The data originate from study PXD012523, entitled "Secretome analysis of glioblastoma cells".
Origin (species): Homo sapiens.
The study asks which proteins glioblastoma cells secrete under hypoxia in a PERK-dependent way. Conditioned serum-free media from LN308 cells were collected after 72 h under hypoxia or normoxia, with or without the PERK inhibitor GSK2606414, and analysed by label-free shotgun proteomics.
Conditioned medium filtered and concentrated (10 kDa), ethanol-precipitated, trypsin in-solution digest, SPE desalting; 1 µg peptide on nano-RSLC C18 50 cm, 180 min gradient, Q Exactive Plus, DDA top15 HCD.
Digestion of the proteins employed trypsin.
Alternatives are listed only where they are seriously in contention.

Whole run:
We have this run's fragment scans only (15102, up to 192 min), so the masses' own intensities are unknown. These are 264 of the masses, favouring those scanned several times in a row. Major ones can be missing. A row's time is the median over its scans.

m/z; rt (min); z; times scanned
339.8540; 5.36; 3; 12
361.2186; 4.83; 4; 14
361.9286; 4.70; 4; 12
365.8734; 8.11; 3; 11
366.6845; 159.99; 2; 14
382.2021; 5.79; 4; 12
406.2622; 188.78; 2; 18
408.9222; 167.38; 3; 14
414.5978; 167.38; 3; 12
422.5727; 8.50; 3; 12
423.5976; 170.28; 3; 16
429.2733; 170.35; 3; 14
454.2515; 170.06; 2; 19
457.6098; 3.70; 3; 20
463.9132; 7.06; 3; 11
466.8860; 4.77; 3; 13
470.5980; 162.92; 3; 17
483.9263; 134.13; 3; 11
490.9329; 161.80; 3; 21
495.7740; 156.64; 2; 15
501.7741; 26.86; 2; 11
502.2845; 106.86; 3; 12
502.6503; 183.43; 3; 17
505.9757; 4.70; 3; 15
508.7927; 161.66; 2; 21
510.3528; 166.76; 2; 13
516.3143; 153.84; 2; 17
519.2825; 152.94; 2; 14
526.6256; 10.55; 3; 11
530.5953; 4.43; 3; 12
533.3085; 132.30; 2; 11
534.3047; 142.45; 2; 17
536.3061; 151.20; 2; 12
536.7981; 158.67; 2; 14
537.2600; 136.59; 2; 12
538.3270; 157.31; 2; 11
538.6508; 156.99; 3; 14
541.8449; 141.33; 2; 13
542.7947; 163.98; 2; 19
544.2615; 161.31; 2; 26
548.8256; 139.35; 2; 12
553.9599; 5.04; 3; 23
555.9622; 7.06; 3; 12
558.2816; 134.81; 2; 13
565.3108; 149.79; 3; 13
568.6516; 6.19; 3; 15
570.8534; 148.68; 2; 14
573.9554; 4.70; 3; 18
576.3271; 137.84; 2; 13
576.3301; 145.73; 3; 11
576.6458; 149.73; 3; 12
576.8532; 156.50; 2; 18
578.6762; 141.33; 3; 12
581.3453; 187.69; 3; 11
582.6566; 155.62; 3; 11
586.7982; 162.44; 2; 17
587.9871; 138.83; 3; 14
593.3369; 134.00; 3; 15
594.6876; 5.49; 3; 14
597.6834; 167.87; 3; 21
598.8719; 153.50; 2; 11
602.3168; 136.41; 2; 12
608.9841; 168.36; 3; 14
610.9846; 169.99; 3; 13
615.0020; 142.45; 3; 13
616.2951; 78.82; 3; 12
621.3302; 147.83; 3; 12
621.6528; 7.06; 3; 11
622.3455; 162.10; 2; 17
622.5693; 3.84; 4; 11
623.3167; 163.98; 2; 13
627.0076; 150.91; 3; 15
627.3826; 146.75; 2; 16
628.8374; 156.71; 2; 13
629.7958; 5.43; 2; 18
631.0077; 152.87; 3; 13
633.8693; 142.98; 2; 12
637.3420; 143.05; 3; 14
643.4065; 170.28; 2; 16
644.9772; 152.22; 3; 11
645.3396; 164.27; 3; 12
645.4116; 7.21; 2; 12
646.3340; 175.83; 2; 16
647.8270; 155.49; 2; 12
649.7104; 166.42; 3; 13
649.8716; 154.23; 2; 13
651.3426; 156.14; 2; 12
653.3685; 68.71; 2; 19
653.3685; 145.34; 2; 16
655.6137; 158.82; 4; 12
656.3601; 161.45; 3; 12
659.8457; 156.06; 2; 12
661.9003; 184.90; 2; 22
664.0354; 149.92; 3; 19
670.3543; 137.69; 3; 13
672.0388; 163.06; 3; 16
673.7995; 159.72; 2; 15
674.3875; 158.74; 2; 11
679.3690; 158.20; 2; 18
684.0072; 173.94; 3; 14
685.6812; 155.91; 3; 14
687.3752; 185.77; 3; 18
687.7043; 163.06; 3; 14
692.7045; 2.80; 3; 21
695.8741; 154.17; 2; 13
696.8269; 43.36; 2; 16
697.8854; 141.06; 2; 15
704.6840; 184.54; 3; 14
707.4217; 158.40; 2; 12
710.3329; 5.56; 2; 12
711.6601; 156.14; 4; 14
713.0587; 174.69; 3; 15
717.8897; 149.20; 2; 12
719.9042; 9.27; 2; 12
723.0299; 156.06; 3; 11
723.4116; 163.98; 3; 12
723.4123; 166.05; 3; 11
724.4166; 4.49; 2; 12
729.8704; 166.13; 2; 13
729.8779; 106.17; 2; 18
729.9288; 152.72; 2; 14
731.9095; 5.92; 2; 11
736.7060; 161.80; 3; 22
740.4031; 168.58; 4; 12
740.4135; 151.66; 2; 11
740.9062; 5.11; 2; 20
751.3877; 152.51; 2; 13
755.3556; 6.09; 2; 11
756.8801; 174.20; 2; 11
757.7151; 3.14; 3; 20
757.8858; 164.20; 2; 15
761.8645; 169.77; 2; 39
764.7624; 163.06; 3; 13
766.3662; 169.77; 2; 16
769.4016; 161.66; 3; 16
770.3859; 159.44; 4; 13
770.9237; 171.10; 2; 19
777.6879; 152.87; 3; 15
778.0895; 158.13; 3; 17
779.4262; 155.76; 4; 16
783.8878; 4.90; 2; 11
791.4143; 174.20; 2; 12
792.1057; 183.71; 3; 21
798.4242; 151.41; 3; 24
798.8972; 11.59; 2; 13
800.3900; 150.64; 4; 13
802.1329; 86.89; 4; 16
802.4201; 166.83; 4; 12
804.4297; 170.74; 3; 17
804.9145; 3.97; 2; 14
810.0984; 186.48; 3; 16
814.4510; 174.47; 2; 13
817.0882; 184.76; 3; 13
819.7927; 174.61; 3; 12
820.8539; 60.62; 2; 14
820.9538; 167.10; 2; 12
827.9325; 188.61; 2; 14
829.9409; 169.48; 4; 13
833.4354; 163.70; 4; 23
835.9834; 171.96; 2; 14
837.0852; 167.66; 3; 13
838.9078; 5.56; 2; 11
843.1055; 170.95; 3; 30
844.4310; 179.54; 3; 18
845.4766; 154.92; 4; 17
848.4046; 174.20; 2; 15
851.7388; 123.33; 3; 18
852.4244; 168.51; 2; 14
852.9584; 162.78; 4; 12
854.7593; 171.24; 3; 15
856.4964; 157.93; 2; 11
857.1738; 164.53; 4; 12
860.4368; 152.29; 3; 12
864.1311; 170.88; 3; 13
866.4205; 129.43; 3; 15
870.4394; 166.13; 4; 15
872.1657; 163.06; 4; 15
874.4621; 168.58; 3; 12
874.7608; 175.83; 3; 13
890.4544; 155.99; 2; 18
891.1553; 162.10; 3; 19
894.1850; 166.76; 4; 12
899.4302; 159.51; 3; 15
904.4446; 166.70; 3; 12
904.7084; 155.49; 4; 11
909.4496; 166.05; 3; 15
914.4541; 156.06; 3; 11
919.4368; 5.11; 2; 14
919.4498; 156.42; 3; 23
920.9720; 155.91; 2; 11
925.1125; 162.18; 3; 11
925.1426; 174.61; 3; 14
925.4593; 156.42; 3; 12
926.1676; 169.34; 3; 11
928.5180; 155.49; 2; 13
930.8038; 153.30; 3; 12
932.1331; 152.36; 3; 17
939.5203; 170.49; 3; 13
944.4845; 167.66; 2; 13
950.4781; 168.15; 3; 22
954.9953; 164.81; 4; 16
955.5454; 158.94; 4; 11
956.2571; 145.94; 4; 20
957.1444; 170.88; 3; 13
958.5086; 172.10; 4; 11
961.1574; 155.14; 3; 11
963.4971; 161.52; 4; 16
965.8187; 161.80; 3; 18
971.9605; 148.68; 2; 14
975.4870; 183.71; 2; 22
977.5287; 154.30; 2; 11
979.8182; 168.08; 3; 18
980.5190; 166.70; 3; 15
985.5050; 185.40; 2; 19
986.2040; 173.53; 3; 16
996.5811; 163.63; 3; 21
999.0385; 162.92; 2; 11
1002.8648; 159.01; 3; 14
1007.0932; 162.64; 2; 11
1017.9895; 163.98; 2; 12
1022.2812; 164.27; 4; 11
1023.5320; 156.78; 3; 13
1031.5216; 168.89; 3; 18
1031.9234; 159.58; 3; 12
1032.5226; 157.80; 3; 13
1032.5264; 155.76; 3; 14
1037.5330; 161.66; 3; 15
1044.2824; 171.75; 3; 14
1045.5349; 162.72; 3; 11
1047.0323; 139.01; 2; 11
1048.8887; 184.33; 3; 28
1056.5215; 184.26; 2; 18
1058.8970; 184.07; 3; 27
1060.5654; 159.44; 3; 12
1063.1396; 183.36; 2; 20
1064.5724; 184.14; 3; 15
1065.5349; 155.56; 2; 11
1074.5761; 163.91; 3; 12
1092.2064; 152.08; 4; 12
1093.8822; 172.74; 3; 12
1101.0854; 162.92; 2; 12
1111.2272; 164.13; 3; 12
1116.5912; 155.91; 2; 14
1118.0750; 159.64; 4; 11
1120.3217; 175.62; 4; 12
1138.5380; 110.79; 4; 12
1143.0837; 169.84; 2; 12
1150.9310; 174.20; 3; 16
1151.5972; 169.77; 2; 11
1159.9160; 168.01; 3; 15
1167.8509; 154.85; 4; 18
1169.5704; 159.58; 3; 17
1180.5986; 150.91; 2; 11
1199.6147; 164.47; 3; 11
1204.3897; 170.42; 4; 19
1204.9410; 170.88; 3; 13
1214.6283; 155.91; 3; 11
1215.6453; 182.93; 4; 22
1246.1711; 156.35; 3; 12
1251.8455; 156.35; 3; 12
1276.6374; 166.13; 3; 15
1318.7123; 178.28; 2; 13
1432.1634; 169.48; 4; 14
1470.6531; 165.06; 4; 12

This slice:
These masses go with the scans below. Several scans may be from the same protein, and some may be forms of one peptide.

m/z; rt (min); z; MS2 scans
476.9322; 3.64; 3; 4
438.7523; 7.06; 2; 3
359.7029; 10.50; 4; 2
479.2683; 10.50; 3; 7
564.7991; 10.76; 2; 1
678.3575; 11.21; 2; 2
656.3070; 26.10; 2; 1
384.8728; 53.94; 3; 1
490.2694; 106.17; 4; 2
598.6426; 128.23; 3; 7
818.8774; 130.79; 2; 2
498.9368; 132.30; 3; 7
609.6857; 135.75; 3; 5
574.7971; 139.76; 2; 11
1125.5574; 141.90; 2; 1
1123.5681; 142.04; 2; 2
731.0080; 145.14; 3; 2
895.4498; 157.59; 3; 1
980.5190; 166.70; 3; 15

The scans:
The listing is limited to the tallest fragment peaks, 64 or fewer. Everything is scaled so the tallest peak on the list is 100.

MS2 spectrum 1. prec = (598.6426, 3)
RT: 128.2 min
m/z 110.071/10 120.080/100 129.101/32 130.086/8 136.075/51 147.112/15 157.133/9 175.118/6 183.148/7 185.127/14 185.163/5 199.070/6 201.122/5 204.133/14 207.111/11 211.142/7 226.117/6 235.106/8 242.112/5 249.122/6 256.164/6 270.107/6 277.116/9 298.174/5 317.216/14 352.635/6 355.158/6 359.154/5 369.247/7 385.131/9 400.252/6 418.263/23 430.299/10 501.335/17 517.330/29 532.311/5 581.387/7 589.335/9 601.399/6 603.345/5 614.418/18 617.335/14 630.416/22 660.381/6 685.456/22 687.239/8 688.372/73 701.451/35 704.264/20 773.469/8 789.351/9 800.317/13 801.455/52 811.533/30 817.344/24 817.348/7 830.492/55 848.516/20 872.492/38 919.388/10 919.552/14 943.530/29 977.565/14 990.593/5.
Fragment matches: 120.080: F immonium; 129.101: y1-18; 130.086: y1-17; 147.112: y1; 201.122: y4-17^2; 352.635: b6^2; 359.154: b3; 400.252: y4-18; 418.263: y4; 517.330: y5; 630.416: y6; 687.239: b6-17; 701.451: y7; 704.264: b6; 789.351: a7; 800.317: b7-17; 817.348: b7; 830.492: y8; 977.565: y9
Plausible peptides:
#1 DDKC[+57.0215]ANLFEALVGTLK (confidence 99%)
Protein: Costars family protein ABRACL (ABRACL, Q9P1F3)

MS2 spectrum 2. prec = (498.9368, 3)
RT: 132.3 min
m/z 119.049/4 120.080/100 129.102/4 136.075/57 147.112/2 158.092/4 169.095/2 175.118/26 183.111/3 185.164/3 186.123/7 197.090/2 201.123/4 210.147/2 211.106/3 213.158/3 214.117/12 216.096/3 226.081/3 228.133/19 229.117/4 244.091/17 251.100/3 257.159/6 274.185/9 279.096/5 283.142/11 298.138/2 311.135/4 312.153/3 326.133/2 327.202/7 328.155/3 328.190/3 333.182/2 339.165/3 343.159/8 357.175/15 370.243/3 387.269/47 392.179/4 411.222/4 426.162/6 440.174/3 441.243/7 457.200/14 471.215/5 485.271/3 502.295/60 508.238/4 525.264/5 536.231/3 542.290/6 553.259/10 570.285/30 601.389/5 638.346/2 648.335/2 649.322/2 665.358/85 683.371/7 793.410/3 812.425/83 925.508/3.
Fragment matches: 120.080: F immonium; 136.075: Y immonium; 158.092: y1-17; 175.118: y1; 185.164: internal LV-28; 186.123: internal NV-28; 201.123: internal DL-28; 211.106: b2-17; 213.158: internal LV; 214.117: internal NV; 216.096: internal NE-28; 226.081: internal NE-18; 228.133: b2; 229.117: internal DL; 244.091: internal NE; 251.100: internal YD-28; 257.159: y2-17; 274.185: y2; 279.096: internal YD; 283.142: internal FY-28; 311.135: internal FY; 327.202: b3; 333.182: y5^2; 339.165: internal NEI-18; 343.159: internal VNE; 357.175: internal NEI; 370.243: y3-17; 387.269: y3; 392.179: internal YDL; 426.162: internal FYD; 441.243: b4; 457.200: internal NVNE; 485.271: y4-17; 502.295: y4; 542.290: a5; 553.259: b5-17; 570.285: b5; 648.335: y5-17; 665.358: y5; 683.371: b6; 812.425: y6; 925.508: y7
Plausible peptides:
#1 INVNEIFYDLVR (confidence 99%)
Protein: Ras-related protein Rap-1A (RAP1A, P62834) (or a close relative)

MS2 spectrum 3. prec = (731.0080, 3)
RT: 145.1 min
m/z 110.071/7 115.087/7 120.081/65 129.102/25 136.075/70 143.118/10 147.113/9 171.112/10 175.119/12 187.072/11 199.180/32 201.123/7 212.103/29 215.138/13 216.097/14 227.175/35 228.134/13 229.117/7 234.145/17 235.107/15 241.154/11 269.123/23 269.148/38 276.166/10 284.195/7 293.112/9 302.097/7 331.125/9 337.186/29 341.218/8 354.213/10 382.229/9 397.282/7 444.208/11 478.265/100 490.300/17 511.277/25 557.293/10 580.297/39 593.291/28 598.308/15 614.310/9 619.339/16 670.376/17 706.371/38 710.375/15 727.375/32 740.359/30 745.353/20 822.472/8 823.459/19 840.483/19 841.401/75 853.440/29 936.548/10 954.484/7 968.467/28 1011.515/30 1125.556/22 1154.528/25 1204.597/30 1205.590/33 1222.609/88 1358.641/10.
Fragment matches: 120.081: F immonium; 136.075: Y immonium; 175.119: y1; 241.154: a2; 269.148: b2; 276.166: y2; 302.097: internal GED; 382.229: b3; 490.300: y4; 511.277: b4; 580.297: b5-18; 598.308: b5; 619.339: y5; 706.371: y6; 853.440: y7; 968.467: y8; 1154.528: y10
Plausible peptides:
#1 [+26.0157]-IEIESFYEGEDFSETLTR (confidence 90%)
Protein: Endoplasmic reticulum chaperone BiP (HSPA5, P11021)

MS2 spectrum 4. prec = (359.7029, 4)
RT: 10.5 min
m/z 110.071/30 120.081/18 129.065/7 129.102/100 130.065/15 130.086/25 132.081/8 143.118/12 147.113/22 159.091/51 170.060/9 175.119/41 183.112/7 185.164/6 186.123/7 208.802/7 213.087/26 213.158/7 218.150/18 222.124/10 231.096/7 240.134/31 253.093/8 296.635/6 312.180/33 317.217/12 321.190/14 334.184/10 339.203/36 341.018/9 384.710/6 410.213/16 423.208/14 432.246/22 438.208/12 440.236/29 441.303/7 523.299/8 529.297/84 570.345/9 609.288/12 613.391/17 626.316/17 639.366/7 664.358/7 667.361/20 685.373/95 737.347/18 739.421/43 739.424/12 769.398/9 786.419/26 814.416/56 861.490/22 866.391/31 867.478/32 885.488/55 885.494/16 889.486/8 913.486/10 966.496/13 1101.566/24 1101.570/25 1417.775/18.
Fragment matches: 110.071: H immonium; 129.102: y1-18; 130.086: y1-17; 147.113: y1; 218.150: y2; 240.134: b2-18; 317.217: y3; 339.203: b3-18; 432.246: y4; 438.208: internal GKDH; 529.297: y5; 889.486: b8-18; 966.496: y9; 1101.570: b10-18
Plausible peptides:
#1 EKVLGKDHPDVAK (confidence 99%)
Protein: Kinesin light chain 1 (KLC1, Q07866)

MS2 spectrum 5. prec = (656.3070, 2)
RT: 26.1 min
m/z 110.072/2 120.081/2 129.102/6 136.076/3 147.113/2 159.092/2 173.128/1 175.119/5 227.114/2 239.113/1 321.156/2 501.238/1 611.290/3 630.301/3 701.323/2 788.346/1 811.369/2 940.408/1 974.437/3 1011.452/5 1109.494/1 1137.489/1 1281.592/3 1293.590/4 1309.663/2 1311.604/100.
Fragment matches: 136.076: Y immonium; 159.092: W immonium; 175.119: y1; 321.156: y2-17; 501.238: b4; 611.290: y4; 701.323: b6; 788.346: b7; 811.369: y6; 940.408: y7; 974.437: b8; 1011.452: y8; 1109.494: a9; 1137.489: b9; 1311.604: p
Plausible peptides:
#1 [+57.0215]-SRAEAESWYR (confidence 65%)

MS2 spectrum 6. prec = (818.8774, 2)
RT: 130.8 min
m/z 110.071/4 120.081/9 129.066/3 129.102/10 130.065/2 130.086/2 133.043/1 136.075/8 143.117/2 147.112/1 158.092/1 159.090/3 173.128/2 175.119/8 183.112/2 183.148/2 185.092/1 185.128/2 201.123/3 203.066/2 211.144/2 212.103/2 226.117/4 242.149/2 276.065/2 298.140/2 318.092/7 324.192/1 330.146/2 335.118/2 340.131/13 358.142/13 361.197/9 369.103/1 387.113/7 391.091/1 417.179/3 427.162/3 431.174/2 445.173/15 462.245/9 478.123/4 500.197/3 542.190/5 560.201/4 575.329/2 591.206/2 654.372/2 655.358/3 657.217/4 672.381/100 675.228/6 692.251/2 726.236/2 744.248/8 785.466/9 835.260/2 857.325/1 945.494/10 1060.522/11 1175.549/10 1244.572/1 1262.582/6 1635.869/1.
Fragment matches: 133.043: a1; 158.092: y1-17; 159.090: W immonium; 173.128: internal LS-28; 175.119: y1; 183.112: internal LS-18; 183.148: internal IP-28; 201.123: internal LS; 203.066: internal SD; 211.144: internal IP; 276.065: internal DC[+57.0215]; 318.092: internal SDD; 361.197: y2; 391.091: internal DDC[+57.0215]; 431.174: internal LSDD; 462.245: y3; 478.123: internal SDDC[+57.0215]; 575.329: y4; 654.372: y5-18; 655.358: y5-17; 672.381: y5; 692.251: b6; 785.466: y6; 945.494: y7; 1060.522: y8; 1175.549: y9; 1244.572: y10-18; 1262.582: y10
Plausible peptides:
#1 C[+57.0215]TLSDDC[+57.0215]IPLTWR (confidence 99%)
Protein: CD320 antigen (CD320, Q9NPF0)

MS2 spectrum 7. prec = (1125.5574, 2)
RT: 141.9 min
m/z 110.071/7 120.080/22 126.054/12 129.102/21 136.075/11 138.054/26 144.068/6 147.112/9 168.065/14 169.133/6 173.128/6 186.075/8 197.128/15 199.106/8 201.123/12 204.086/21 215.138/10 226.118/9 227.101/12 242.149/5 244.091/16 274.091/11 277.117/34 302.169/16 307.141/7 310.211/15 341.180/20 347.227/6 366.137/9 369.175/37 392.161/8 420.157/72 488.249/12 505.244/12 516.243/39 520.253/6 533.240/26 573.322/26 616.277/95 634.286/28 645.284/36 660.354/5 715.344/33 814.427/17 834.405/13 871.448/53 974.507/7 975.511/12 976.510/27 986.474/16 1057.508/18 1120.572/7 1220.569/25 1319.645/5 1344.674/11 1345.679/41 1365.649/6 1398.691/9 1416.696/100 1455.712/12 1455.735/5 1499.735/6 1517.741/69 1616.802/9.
Fragment matches: 129.102: y1-18; 136.075: Y immonium; 147.112: y1; 169.133: internal PV-28; 173.128: internal TV-28; 197.128: internal PV; 199.106: internal TP; 201.123: internal TV; 215.138: internal IT; 227.101: internal PE; 244.091: internal ADG; 302.169: internal TVT; 347.227: y3; 392.161: a3; 420.157: b3; 505.244: a4; 520.253: y11-18^2; 533.240: b4; 573.322: y5; 616.277: b5-18; 634.286: b5; 660.354: y6; 715.344: b6-18; 814.427: y8; 834.405: b7; 871.448: y9; 986.474: y10; 1057.508: y11; 1220.569: y12; 1319.645: y13; 1398.691: y14-18; 1416.696: y14; 1499.735: y15-18; 1517.741: y15; 1616.802: y16
Plausible peptides:
#1 C[+39.9949]YLITVTPVYADGPGSPESIK (confidence 70%)
Protein: Interleukin-6 receptor subunit beta (IL6ST, P40189), if the peptide is right

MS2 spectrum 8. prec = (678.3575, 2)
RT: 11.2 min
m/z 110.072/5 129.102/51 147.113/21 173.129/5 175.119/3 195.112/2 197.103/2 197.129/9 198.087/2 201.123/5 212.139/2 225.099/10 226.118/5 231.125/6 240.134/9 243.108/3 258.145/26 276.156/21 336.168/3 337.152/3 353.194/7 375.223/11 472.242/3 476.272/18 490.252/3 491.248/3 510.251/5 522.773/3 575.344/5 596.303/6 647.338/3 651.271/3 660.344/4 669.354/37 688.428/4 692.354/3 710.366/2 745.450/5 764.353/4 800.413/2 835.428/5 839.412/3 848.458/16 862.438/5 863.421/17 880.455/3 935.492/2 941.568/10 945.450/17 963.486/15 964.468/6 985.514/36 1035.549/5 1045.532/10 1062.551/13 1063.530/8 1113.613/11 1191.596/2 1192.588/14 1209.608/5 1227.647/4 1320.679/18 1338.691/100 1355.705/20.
Fragment matches: 110.072: H immonium; 129.102: y1-18; 147.113: y1; 173.129: internal VT-28; 201.123: internal VT; 225.099: b2-18; 243.108: b2; 258.145: y2-18; 276.156: y2; 353.194: b3-18; 375.223: y3; 476.272: y4; 490.252: b4-18; 491.248: b8^2; 510.251: internal HC[+57.0215]LV; 575.344: y5; 596.303: b10-18^2; 651.271: b5-17; 669.354: p-18^2; 688.428: y6; 764.353: b6-17; 848.458: y7; 862.438: b7-18; 863.421: b7-17; 880.455: b7; 963.486: b8-18; 964.468: b8-17; 985.514: y8; 1062.551: b9-18; 1063.530: b9-17; 1113.613: y9; 1191.596: b10-18; 1192.588: b10-17; 1209.608: b10; 1227.647: y10; 1355.705: p
Plausible peptides:
#1 QNKHC[+57.0215]LVTVEK (confidence 99%)
Protein: Vitamin K-dependent protein S (PROS1, P07225)

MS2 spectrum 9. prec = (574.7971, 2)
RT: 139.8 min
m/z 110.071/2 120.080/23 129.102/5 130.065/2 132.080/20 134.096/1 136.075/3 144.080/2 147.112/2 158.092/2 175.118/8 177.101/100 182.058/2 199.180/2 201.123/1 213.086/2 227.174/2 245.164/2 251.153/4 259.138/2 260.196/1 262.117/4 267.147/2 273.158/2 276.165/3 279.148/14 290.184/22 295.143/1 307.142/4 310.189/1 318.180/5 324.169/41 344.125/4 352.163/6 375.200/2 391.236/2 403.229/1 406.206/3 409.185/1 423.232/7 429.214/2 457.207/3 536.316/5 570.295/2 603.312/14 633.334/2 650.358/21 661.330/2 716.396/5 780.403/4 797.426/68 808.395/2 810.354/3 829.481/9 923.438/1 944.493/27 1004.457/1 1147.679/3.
Fragment matches: 120.080: F immonium; 158.092: y1-17; 175.118: y1; 177.101: a1; 259.138: y2-17; 262.117: internal FN; 267.147: internal FF-28; 276.165: y2; 295.143: internal FF; 324.169: a2; 352.163: b2; 375.200: internal FNI; 406.206: y3-17; 409.185: internal FFN; 423.232: y3; 536.316: y4; 633.334: y5-17; 650.358: y5; 780.403: y6-17; 797.426: y6; 944.493: y7
Plausible peptides:
#1 [+57.0215]-FFFNIFTR (confidence 85%)
Protein: Tissue factor pathway inhibitor (TFPI, P10646)

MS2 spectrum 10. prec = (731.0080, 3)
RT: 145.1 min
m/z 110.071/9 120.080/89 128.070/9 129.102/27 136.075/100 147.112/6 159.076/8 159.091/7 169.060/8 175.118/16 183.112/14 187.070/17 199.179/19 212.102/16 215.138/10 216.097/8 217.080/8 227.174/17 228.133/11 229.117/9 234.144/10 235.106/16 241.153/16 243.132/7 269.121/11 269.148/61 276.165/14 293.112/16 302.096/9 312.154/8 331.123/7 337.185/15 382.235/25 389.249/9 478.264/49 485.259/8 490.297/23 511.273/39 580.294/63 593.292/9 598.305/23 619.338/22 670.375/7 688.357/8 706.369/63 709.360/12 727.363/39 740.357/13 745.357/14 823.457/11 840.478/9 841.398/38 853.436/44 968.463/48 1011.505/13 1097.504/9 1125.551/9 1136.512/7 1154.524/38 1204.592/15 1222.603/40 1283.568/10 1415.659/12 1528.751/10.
Same precursor as scan 3 and at about the same time. Recurring here: that scan's y1, y2, y4, y5, y6, y7, y8 and y10.
Fragment matches: 120.080: F immonium; 136.075: Y immonium; 159.076: internal EG-28; 169.060: internal EG-18; 175.118: y1; 187.070: internal EG; 215.138: internal TL; 217.080: internal ES; 235.106: internal SF; 241.153: a2; 243.132: internal EI; 269.148: b2; 276.165: y2; 293.112: internal YE; 302.096: internal GED; 382.235: b3; 389.249: y3; 490.297: y4; 511.273: b4; 580.294: b5-18; 598.305: b5; 619.338: y5; 688.357: y6-18; 706.369: y6; 727.363: b6-18; 853.436: y7; 968.463: y8; 1097.504: y9; 1136.512: y10-18; 1154.524: y10; 1283.568: y11
Plausible peptides:
#1 [+26.0157]-IEIESFYEGEDFSETLTR (confidence 90%)
Protein: Endoplasmic reticulum chaperone BiP (HSPA5, P11021)

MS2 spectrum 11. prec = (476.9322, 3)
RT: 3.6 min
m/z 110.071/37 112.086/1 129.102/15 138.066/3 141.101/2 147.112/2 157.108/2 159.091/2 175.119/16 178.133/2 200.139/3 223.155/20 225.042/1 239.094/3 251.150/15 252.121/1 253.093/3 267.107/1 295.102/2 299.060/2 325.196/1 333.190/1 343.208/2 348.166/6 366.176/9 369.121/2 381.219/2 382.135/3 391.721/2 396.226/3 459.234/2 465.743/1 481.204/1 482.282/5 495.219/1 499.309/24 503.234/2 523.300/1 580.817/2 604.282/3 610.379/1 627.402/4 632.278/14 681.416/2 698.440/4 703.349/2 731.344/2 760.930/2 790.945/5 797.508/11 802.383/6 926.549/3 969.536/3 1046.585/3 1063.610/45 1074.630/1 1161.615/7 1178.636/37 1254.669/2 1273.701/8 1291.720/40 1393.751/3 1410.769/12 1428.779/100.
Fragment matches: 110.071: H immonium; 112.086: R-17 immonium; 157.108: y1-18; 175.119: y1; 200.139: internal AK; 223.155: a2; 251.150: b2; 252.121: b4^2; 253.093: internal DH; 267.107: internal HE; 325.196: internal PAR; 348.166: b3-18; 366.176: b3; 382.135: internal DHE; 465.743: b8^2; 481.204: internal DHEV; 482.282: y4-17; 495.219: internal LDHE; 499.309: y4; 503.234: b4; 523.300: y9-18^2; 580.817: y10-18^2; 604.282: a5; 610.379: y5-17; 627.402: y5; 632.278: b5; 681.416: y6-17; 698.440: y6; 703.349: a6; 731.344: b6; 797.508: y7; 802.383: b7; 926.549: y8; 1046.585: y9-17; 1063.610: y9; 1161.615: y10-17; 1178.636: y10; 1254.669: b11; 1273.701: y11-18; 1291.720: y11; 1428.779: p
Plausible peptides:
#1 HLDHEVAKPARR (confidence 99%)
Protein: Angiopoietin-related protein 4 (ANGPTL4, Q9BY76)

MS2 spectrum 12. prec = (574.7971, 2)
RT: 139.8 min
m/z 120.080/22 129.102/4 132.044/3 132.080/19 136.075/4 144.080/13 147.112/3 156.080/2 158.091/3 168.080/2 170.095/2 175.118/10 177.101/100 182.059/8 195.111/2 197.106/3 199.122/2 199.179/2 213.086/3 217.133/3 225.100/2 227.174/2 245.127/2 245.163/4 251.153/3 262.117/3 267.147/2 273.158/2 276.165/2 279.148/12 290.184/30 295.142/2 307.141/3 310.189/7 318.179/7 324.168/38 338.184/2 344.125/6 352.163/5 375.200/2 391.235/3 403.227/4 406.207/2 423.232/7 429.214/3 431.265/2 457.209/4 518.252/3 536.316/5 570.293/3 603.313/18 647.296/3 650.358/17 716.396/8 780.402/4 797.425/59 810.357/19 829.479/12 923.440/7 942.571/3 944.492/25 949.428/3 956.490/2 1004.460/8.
Same precursor as scan 9 and at about the same time. The peaks in common include scan 9's b2, y1, y2, y3, y4, y5, y6 and y7.
Fragment matches: 120.080: F immonium; 158.091: y1-17; 175.118: y1; 177.101: a1; 262.117: internal FN; 267.147: internal FF-28; 276.165: y2; 295.142: internal FF; 324.168: a2; 352.163: b2; 375.200: internal FNI; 406.207: y3-17; 423.232: y3; 536.316: y4; 650.358: y5; 780.402: y6-17; 797.425: y6; 944.492: y7
Plausible peptides:
#1 [+57.0215]-FFFNIFTR (confidence 85%)
Protein: Tissue factor pathway inhibitor (TFPI, P10646)

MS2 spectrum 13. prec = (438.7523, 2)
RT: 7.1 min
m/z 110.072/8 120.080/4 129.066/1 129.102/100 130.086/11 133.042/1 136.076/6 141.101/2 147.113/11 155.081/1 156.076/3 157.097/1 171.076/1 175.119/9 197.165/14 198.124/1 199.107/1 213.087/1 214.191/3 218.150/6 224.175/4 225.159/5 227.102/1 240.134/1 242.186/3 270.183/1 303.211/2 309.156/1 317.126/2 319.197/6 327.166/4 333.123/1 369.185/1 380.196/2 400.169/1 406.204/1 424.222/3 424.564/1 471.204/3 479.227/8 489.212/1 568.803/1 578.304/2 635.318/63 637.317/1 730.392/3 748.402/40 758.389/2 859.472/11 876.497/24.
Fragment matches: 129.102: y1-18; 130.086: y1-17; 133.042: C(cam) immonium; 147.113: y1; 157.097: internal GV; 214.191: a2; 218.150: y2; 224.175: b2-18; 225.159: b2-17; 242.186: b2; 270.183: internal IGV; 309.156: y6-18^2; 317.126: internal GVC[+57.0215]; 319.197: y3; 333.123: internal C[+57.0215]TA; 479.227: y4; 635.318: y6; 730.392: b7; 748.402: y7; 876.497: p
Plausible peptides:
#1 KIGVC[+57.0215]TAK (confidence 99%)
Protein: CCN family member 2 (CCN2, P29279)

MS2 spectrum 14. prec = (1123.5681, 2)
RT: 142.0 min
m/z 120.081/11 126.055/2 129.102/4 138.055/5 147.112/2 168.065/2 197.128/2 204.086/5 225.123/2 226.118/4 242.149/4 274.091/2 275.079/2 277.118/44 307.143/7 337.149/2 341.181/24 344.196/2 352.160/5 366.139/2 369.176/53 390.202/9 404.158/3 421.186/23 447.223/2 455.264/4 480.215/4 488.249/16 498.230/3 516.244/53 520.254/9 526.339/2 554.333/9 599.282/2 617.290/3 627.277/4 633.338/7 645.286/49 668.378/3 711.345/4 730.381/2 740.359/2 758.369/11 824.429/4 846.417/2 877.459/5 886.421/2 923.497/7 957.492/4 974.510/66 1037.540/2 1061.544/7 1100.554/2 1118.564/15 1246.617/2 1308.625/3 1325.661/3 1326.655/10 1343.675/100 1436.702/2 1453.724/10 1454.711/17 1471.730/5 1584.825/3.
Fragment matches: 120.081: F immonium; 129.102: y1-18; 147.112: y1; 226.118: internal QP; 242.149: internal IQ; 275.079: internal NC[+57.0215]; 277.118: internal FE; 307.143: y2; 369.176: b4-17; 390.202: internal LFE; 404.158: y3-17; 421.186: y3; 447.223: internal GLFE; 455.264: internal PPFL; 516.244: b5-17; 520.254: y4; 554.333: internal PPFLV; 633.338: y5; 645.286: b6-17; 668.378: internal PPFLVN; 758.369: b7-17; 877.459: y7; 886.421: b8-17; 957.492: y8-17; 974.510: y8; 1061.544: y9; 1100.554: y10-18; 1118.564: y10; 1246.617: y11; 1325.661: y12-18; 1326.655: y12-17; 1343.675: y12; 1453.724: y13-18; 1454.711: y13-17; 1471.730: y13; 1584.825: y14
Plausible peptides:
#1 QSGLFEIQPQGSPPFLVNC[+57.0215]K (confidence 99%)
Protein: Angiopoietin-related protein 4 (ANGPTL4, Q9BY76)

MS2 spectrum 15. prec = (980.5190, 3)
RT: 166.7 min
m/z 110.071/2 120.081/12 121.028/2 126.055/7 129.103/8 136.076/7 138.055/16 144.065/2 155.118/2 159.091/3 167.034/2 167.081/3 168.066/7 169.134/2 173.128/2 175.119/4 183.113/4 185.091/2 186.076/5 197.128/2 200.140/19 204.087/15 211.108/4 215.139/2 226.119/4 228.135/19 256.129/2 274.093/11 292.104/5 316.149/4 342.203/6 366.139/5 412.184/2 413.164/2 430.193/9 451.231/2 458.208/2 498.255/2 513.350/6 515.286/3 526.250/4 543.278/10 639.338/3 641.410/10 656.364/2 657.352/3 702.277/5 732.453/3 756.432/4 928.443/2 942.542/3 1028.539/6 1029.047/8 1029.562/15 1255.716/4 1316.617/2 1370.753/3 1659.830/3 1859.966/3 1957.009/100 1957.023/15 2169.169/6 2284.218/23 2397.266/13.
Fragment matches: no ion series assigned
Plausible peptides: unassigned

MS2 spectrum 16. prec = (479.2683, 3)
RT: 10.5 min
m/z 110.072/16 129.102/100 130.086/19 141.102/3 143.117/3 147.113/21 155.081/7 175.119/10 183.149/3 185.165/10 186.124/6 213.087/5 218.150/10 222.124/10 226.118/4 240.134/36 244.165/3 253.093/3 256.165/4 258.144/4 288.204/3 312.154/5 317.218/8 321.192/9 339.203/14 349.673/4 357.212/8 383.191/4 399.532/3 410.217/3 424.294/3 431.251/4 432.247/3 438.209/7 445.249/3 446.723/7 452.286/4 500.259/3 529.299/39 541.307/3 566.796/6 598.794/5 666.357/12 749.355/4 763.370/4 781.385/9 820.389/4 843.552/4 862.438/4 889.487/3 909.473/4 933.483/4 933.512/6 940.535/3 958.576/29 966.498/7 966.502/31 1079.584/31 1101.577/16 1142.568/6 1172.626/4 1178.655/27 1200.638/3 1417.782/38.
Same neutral mass as scan 4, in a different charge state and at about the same time. The peaks in common include that scan's y1, y2, y3, y4, y5 and y9.
Fragment matches: 110.072: H immonium; 129.102: y1-18; 130.086: y1-17; 147.113: y1; 186.124: internal GK; 213.087: internal PD; 218.150: y2; 240.134: b2-18; 253.093: internal DH; 258.144: b2; 312.154: internal PDV; 317.218: y3; 339.203: b3-18; 357.212: b3; 383.191: internal PDVA; 432.247: y4; 438.209: internal GKDH; 445.249: b8-18^2; 452.286: b4-18; 529.299: y5; 666.357: y6; 763.370: y7-18; 781.385: y7; 889.487: b8-18; 909.473: y8; 966.502: y9; 1079.584: y10; 1101.577: b10-18; 1178.655: y11; 1200.638: b11-18
Plausible peptides:
#1 EKVLGKDHPDVAK (confidence 99%)
Protein: Kinesin light chain 1 (KLC1, Q07866)

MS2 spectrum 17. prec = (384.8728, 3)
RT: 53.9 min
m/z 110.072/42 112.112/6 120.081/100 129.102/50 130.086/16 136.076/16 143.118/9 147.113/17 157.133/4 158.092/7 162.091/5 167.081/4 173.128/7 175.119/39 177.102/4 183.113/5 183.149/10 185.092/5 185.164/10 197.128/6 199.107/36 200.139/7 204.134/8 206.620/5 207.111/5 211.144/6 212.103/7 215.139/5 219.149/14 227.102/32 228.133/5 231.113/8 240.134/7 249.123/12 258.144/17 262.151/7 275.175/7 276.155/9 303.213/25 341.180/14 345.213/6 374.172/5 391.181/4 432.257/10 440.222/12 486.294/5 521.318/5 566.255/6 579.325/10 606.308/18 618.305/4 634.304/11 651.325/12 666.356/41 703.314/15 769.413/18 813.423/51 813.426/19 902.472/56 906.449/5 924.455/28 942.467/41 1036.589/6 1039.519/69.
Fragment matches: 120.081: F immonium; 158.092: y1-17; 175.119: y1; 183.149: a2; 211.144: b2; 303.213: y2; 374.172: internal PEF; 432.257: y3; 579.325: y4; 666.356: y5; 813.426: y6; 924.455: y7-18; 942.467: y7; 1039.519: y8
Plausible peptides:
#1 LPEFSFEKR (confidence 99%)
Protein: Endoplasmic reticulum junction formation protein lunapark (LNPK, Q9C0E8)

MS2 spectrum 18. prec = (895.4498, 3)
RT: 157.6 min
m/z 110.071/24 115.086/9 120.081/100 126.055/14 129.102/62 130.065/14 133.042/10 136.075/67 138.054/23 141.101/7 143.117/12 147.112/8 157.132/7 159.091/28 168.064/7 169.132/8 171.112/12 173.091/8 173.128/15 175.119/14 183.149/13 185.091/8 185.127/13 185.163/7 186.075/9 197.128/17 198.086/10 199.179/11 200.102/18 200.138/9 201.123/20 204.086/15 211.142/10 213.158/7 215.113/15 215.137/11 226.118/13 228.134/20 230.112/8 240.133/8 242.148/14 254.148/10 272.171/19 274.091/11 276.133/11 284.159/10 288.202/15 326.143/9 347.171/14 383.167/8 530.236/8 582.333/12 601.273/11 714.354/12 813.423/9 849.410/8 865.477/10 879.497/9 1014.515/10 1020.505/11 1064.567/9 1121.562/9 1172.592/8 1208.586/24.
Fragment matches: 120.081: F immonium; 136.075: Y immonium; 175.119: y1; 198.086: b2; 276.133: internal GFA; 288.202: y2; 326.143: b3; 383.167: b4; 530.236: b5; 601.273: b6; 714.354: b7; 813.423: b8; 1020.505: y8; 1121.562: y9; 1208.586: y10
Plausible peptides:
#1 [+26.0157]-NGQGFALVYSITAQSTFNDLQDLR (confidence 85%)
Protein: Ras-related protein Rap-1A (RAP1A, P62834) (or a close relative)

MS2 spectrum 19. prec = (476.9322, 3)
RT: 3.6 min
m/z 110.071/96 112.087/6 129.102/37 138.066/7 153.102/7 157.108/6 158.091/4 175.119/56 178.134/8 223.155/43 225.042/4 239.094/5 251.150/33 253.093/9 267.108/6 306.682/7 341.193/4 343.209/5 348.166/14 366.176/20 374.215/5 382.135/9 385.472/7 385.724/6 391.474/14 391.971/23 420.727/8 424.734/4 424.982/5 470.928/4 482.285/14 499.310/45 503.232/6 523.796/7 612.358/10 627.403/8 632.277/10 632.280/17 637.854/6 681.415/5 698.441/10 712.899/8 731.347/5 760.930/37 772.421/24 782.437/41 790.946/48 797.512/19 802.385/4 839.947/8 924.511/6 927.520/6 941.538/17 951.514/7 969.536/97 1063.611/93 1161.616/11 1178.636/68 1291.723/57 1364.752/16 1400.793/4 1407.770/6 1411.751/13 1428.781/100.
Same precursor as scan 11 and at about the same time. Shared peaks include scan 11's y1, y4, y5, y6, y7, y9, y10 and y11.
Fragment matches: 110.071: H immonium; 112.087: R-17 immonium; 157.108: y1-18; 158.091: y1-17; 175.119: y1; 223.155: a2; 251.150: b2; 253.093: internal DH; 267.108: internal HE; 348.166: b3-18; 366.176: b3; 382.135: internal DHE; 470.928: p-18^3; 482.285: y4-17; 499.310: y4; 503.232: b4; 523.796: y9-17^2; 627.403: y5; 632.280: b5; 637.854: y11-17^2; 681.415: y6-17; 698.441: y6; 731.347: b6; 797.512: y7; 802.385: b7; 1063.611: y9; 1161.616: y10-17; 1178.636: y10; 1291.723: y11; 1428.781: p
Plausible peptides:
#1 HLDHEVAKPARR (confidence 99%)
Protein: Angiopoietin-related protein 4 (ANGPTL4, Q9BY76)

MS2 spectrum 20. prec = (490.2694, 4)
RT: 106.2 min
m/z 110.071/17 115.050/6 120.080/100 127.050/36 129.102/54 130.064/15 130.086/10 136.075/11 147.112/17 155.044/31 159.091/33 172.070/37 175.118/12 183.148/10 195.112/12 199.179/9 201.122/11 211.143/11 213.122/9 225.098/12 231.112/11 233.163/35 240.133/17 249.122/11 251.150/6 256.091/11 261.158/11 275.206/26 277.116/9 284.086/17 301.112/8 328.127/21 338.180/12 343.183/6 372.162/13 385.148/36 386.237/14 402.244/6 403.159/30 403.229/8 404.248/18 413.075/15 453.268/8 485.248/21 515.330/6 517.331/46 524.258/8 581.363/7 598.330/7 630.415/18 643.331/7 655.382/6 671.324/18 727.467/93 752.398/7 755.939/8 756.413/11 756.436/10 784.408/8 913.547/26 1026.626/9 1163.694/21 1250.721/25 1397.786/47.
Fragment matches: 110.071: H immonium; 120.080: F immonium; 129.102: y1-18; 130.086: y1-17; 147.112: y1; 155.044: b2-17; 159.091: W immonium; 172.070: b2; 183.148: internal PL-28; 211.143: internal PL; 225.098: internal SH; 233.163: internal FL-28; 249.122: internal EF-28; 251.150: internal HL; 261.158: internal FL; 275.206: y2; 277.116: internal EF; 284.086: b3-17; 301.112: b3; 338.180: internal SHL; 372.162: internal FSH; 386.237: y3-18; 404.248: y3; 453.268: internal PLIE; 485.248: internal LFSH; 517.331: y4; 524.258: internal SHLW; 581.363: internal PLIEK; 630.415: y5; 727.467: y6; 755.939: y12^2; 756.436: y12^2 M+1; 913.547: y7; 1026.626: y8; 1163.694: y9; 1250.721: y10; 1397.786: y11
Plausible peptides:
#1 GNEFLFSHLWPLIEKK (confidence 99%)
Protein: Isoamyl acetate-hydrolyzing esterase 1 homolog (IAH1, Q2TAA2)

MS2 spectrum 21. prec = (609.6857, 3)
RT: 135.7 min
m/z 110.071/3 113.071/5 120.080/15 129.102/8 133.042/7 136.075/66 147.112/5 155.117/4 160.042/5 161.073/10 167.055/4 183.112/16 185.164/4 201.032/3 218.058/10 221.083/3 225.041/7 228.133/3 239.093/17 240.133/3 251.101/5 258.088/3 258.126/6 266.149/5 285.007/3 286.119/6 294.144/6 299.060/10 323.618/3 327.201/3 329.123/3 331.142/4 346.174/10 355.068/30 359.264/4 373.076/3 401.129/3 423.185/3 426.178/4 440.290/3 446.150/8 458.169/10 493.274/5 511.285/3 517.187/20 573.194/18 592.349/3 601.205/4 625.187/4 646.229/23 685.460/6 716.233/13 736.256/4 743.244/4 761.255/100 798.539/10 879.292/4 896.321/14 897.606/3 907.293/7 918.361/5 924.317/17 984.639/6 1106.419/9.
Fragment matches: 129.102: y1-18; 133.042: C(cam) immonium; 147.112: y1; 218.058: b2; 331.142: b3; 359.264: y3; 685.460: y6; 798.539: y7; 897.606: y8; 984.639: y9
Plausible peptides:
#1 GC[+57.0215]IVDANLSVLNLVIVK (confidence 90%)
Protein: Small ribosomal subunit protein eS6 (RPS6, P62753)

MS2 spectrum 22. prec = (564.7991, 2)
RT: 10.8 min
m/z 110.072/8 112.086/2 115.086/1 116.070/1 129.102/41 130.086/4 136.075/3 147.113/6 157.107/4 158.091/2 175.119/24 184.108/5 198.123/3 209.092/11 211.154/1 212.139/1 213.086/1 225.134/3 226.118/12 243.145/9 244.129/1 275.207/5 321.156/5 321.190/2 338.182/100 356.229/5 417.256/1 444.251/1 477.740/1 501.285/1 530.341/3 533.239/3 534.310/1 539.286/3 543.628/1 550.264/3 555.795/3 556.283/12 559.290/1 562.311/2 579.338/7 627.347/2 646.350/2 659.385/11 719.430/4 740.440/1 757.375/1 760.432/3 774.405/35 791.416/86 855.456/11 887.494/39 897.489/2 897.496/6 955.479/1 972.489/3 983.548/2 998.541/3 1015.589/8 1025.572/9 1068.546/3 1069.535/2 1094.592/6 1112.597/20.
Fragment matches: 110.072: H immonium; 112.086: R-17 immonium; 136.075: Y immonium; 157.107: y1-18; 158.091: y1-17; 175.119: y1; 213.086: internal PD; 321.156: y2-17; 338.182: y2; 477.740: b8^2; 533.239: y4-17; 550.264: y4; 555.795: p-18^2; 556.283: p-17^2; 562.311: b5-17; 579.338: b5; 791.416: b7; 972.489: y8
Plausible peptides:
#1 RVSVHPDYR (confidence 98%)
Protein: Complement C1r subcomponent (C1R, P00736)

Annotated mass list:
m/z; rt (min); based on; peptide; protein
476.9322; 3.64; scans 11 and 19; HLDHEVAKPARR; ANGPTL4
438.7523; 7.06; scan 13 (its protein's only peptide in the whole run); KIGVC[+57.0215]TAK; CCN2 (rests on one peptide)
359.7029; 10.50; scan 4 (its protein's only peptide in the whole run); EKVLGKDHPDVAK; KLC1 (rests on one peptide)
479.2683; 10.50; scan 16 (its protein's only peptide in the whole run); EKVLGKDHPDVAK; KLC1 (rests on one peptide)
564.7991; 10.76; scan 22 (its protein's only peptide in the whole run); RVSVHPDYR; C1R (rests on one peptide)
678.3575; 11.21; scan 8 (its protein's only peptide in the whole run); QNKHC[+57.0215]LVTVEK; PROS1 (rests on one peptide)
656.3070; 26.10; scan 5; [+57.0215]-SRAEAESWYR (uncertain); -
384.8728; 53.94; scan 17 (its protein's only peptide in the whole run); LPEFSFEKR; LNPK (rests on one peptide)
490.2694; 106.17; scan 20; GNEFLFSHLWPLIEKK; IAH1
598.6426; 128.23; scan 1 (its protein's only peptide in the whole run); DDKC[+57.0215]ANLFEALVGTLK; ABRACL (rests on one peptide)
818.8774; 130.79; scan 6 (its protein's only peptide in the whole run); C[+57.0215]TLSDDC[+57.0215]IPLTWR; CD320 (rests on one peptide)
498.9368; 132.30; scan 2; INVNEIFYDLVR; RAP1A (or a close relative)
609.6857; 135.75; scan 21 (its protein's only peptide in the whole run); GC[+57.0215]IVDANLSVLNLVIVK; RPS6 (rests on one peptide)
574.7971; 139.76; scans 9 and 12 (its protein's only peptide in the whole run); [+57.0215]-FFFNIFTR; TFPI (rests on one peptide)
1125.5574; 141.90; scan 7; C[+39.9949]YLITVTPVYADGPGSPESIK (uncertain); IL6ST, if the peptide is right
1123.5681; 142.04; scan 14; QSGLFEIQPQGSPPFLVNC[+57.0215]K; ANGPTL4
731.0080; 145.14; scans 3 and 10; [+26.0157]-IEIESFYEGEDFSETLTR; HSPA5
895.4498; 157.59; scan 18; [+26.0157]-NGQGFALVYSITAQSTFNDLQDLR; RAP1A (or a close relative)
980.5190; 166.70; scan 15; unknown; -

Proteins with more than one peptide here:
- Scans 2 and 18: 2 peptides of Ras-related protein Rap-1A (RAP1A, P62834). These scans cover residues 74-97 and 152-163 of its 184 residues. Each could also come from a close relative.
- Scans 11, 14 and 19: 2 peptides of Angiopoietin-related protein 4 (ANGPTL4, Q9BY76). These scans cover residues 151-162 and 198-217 of its 406 residues.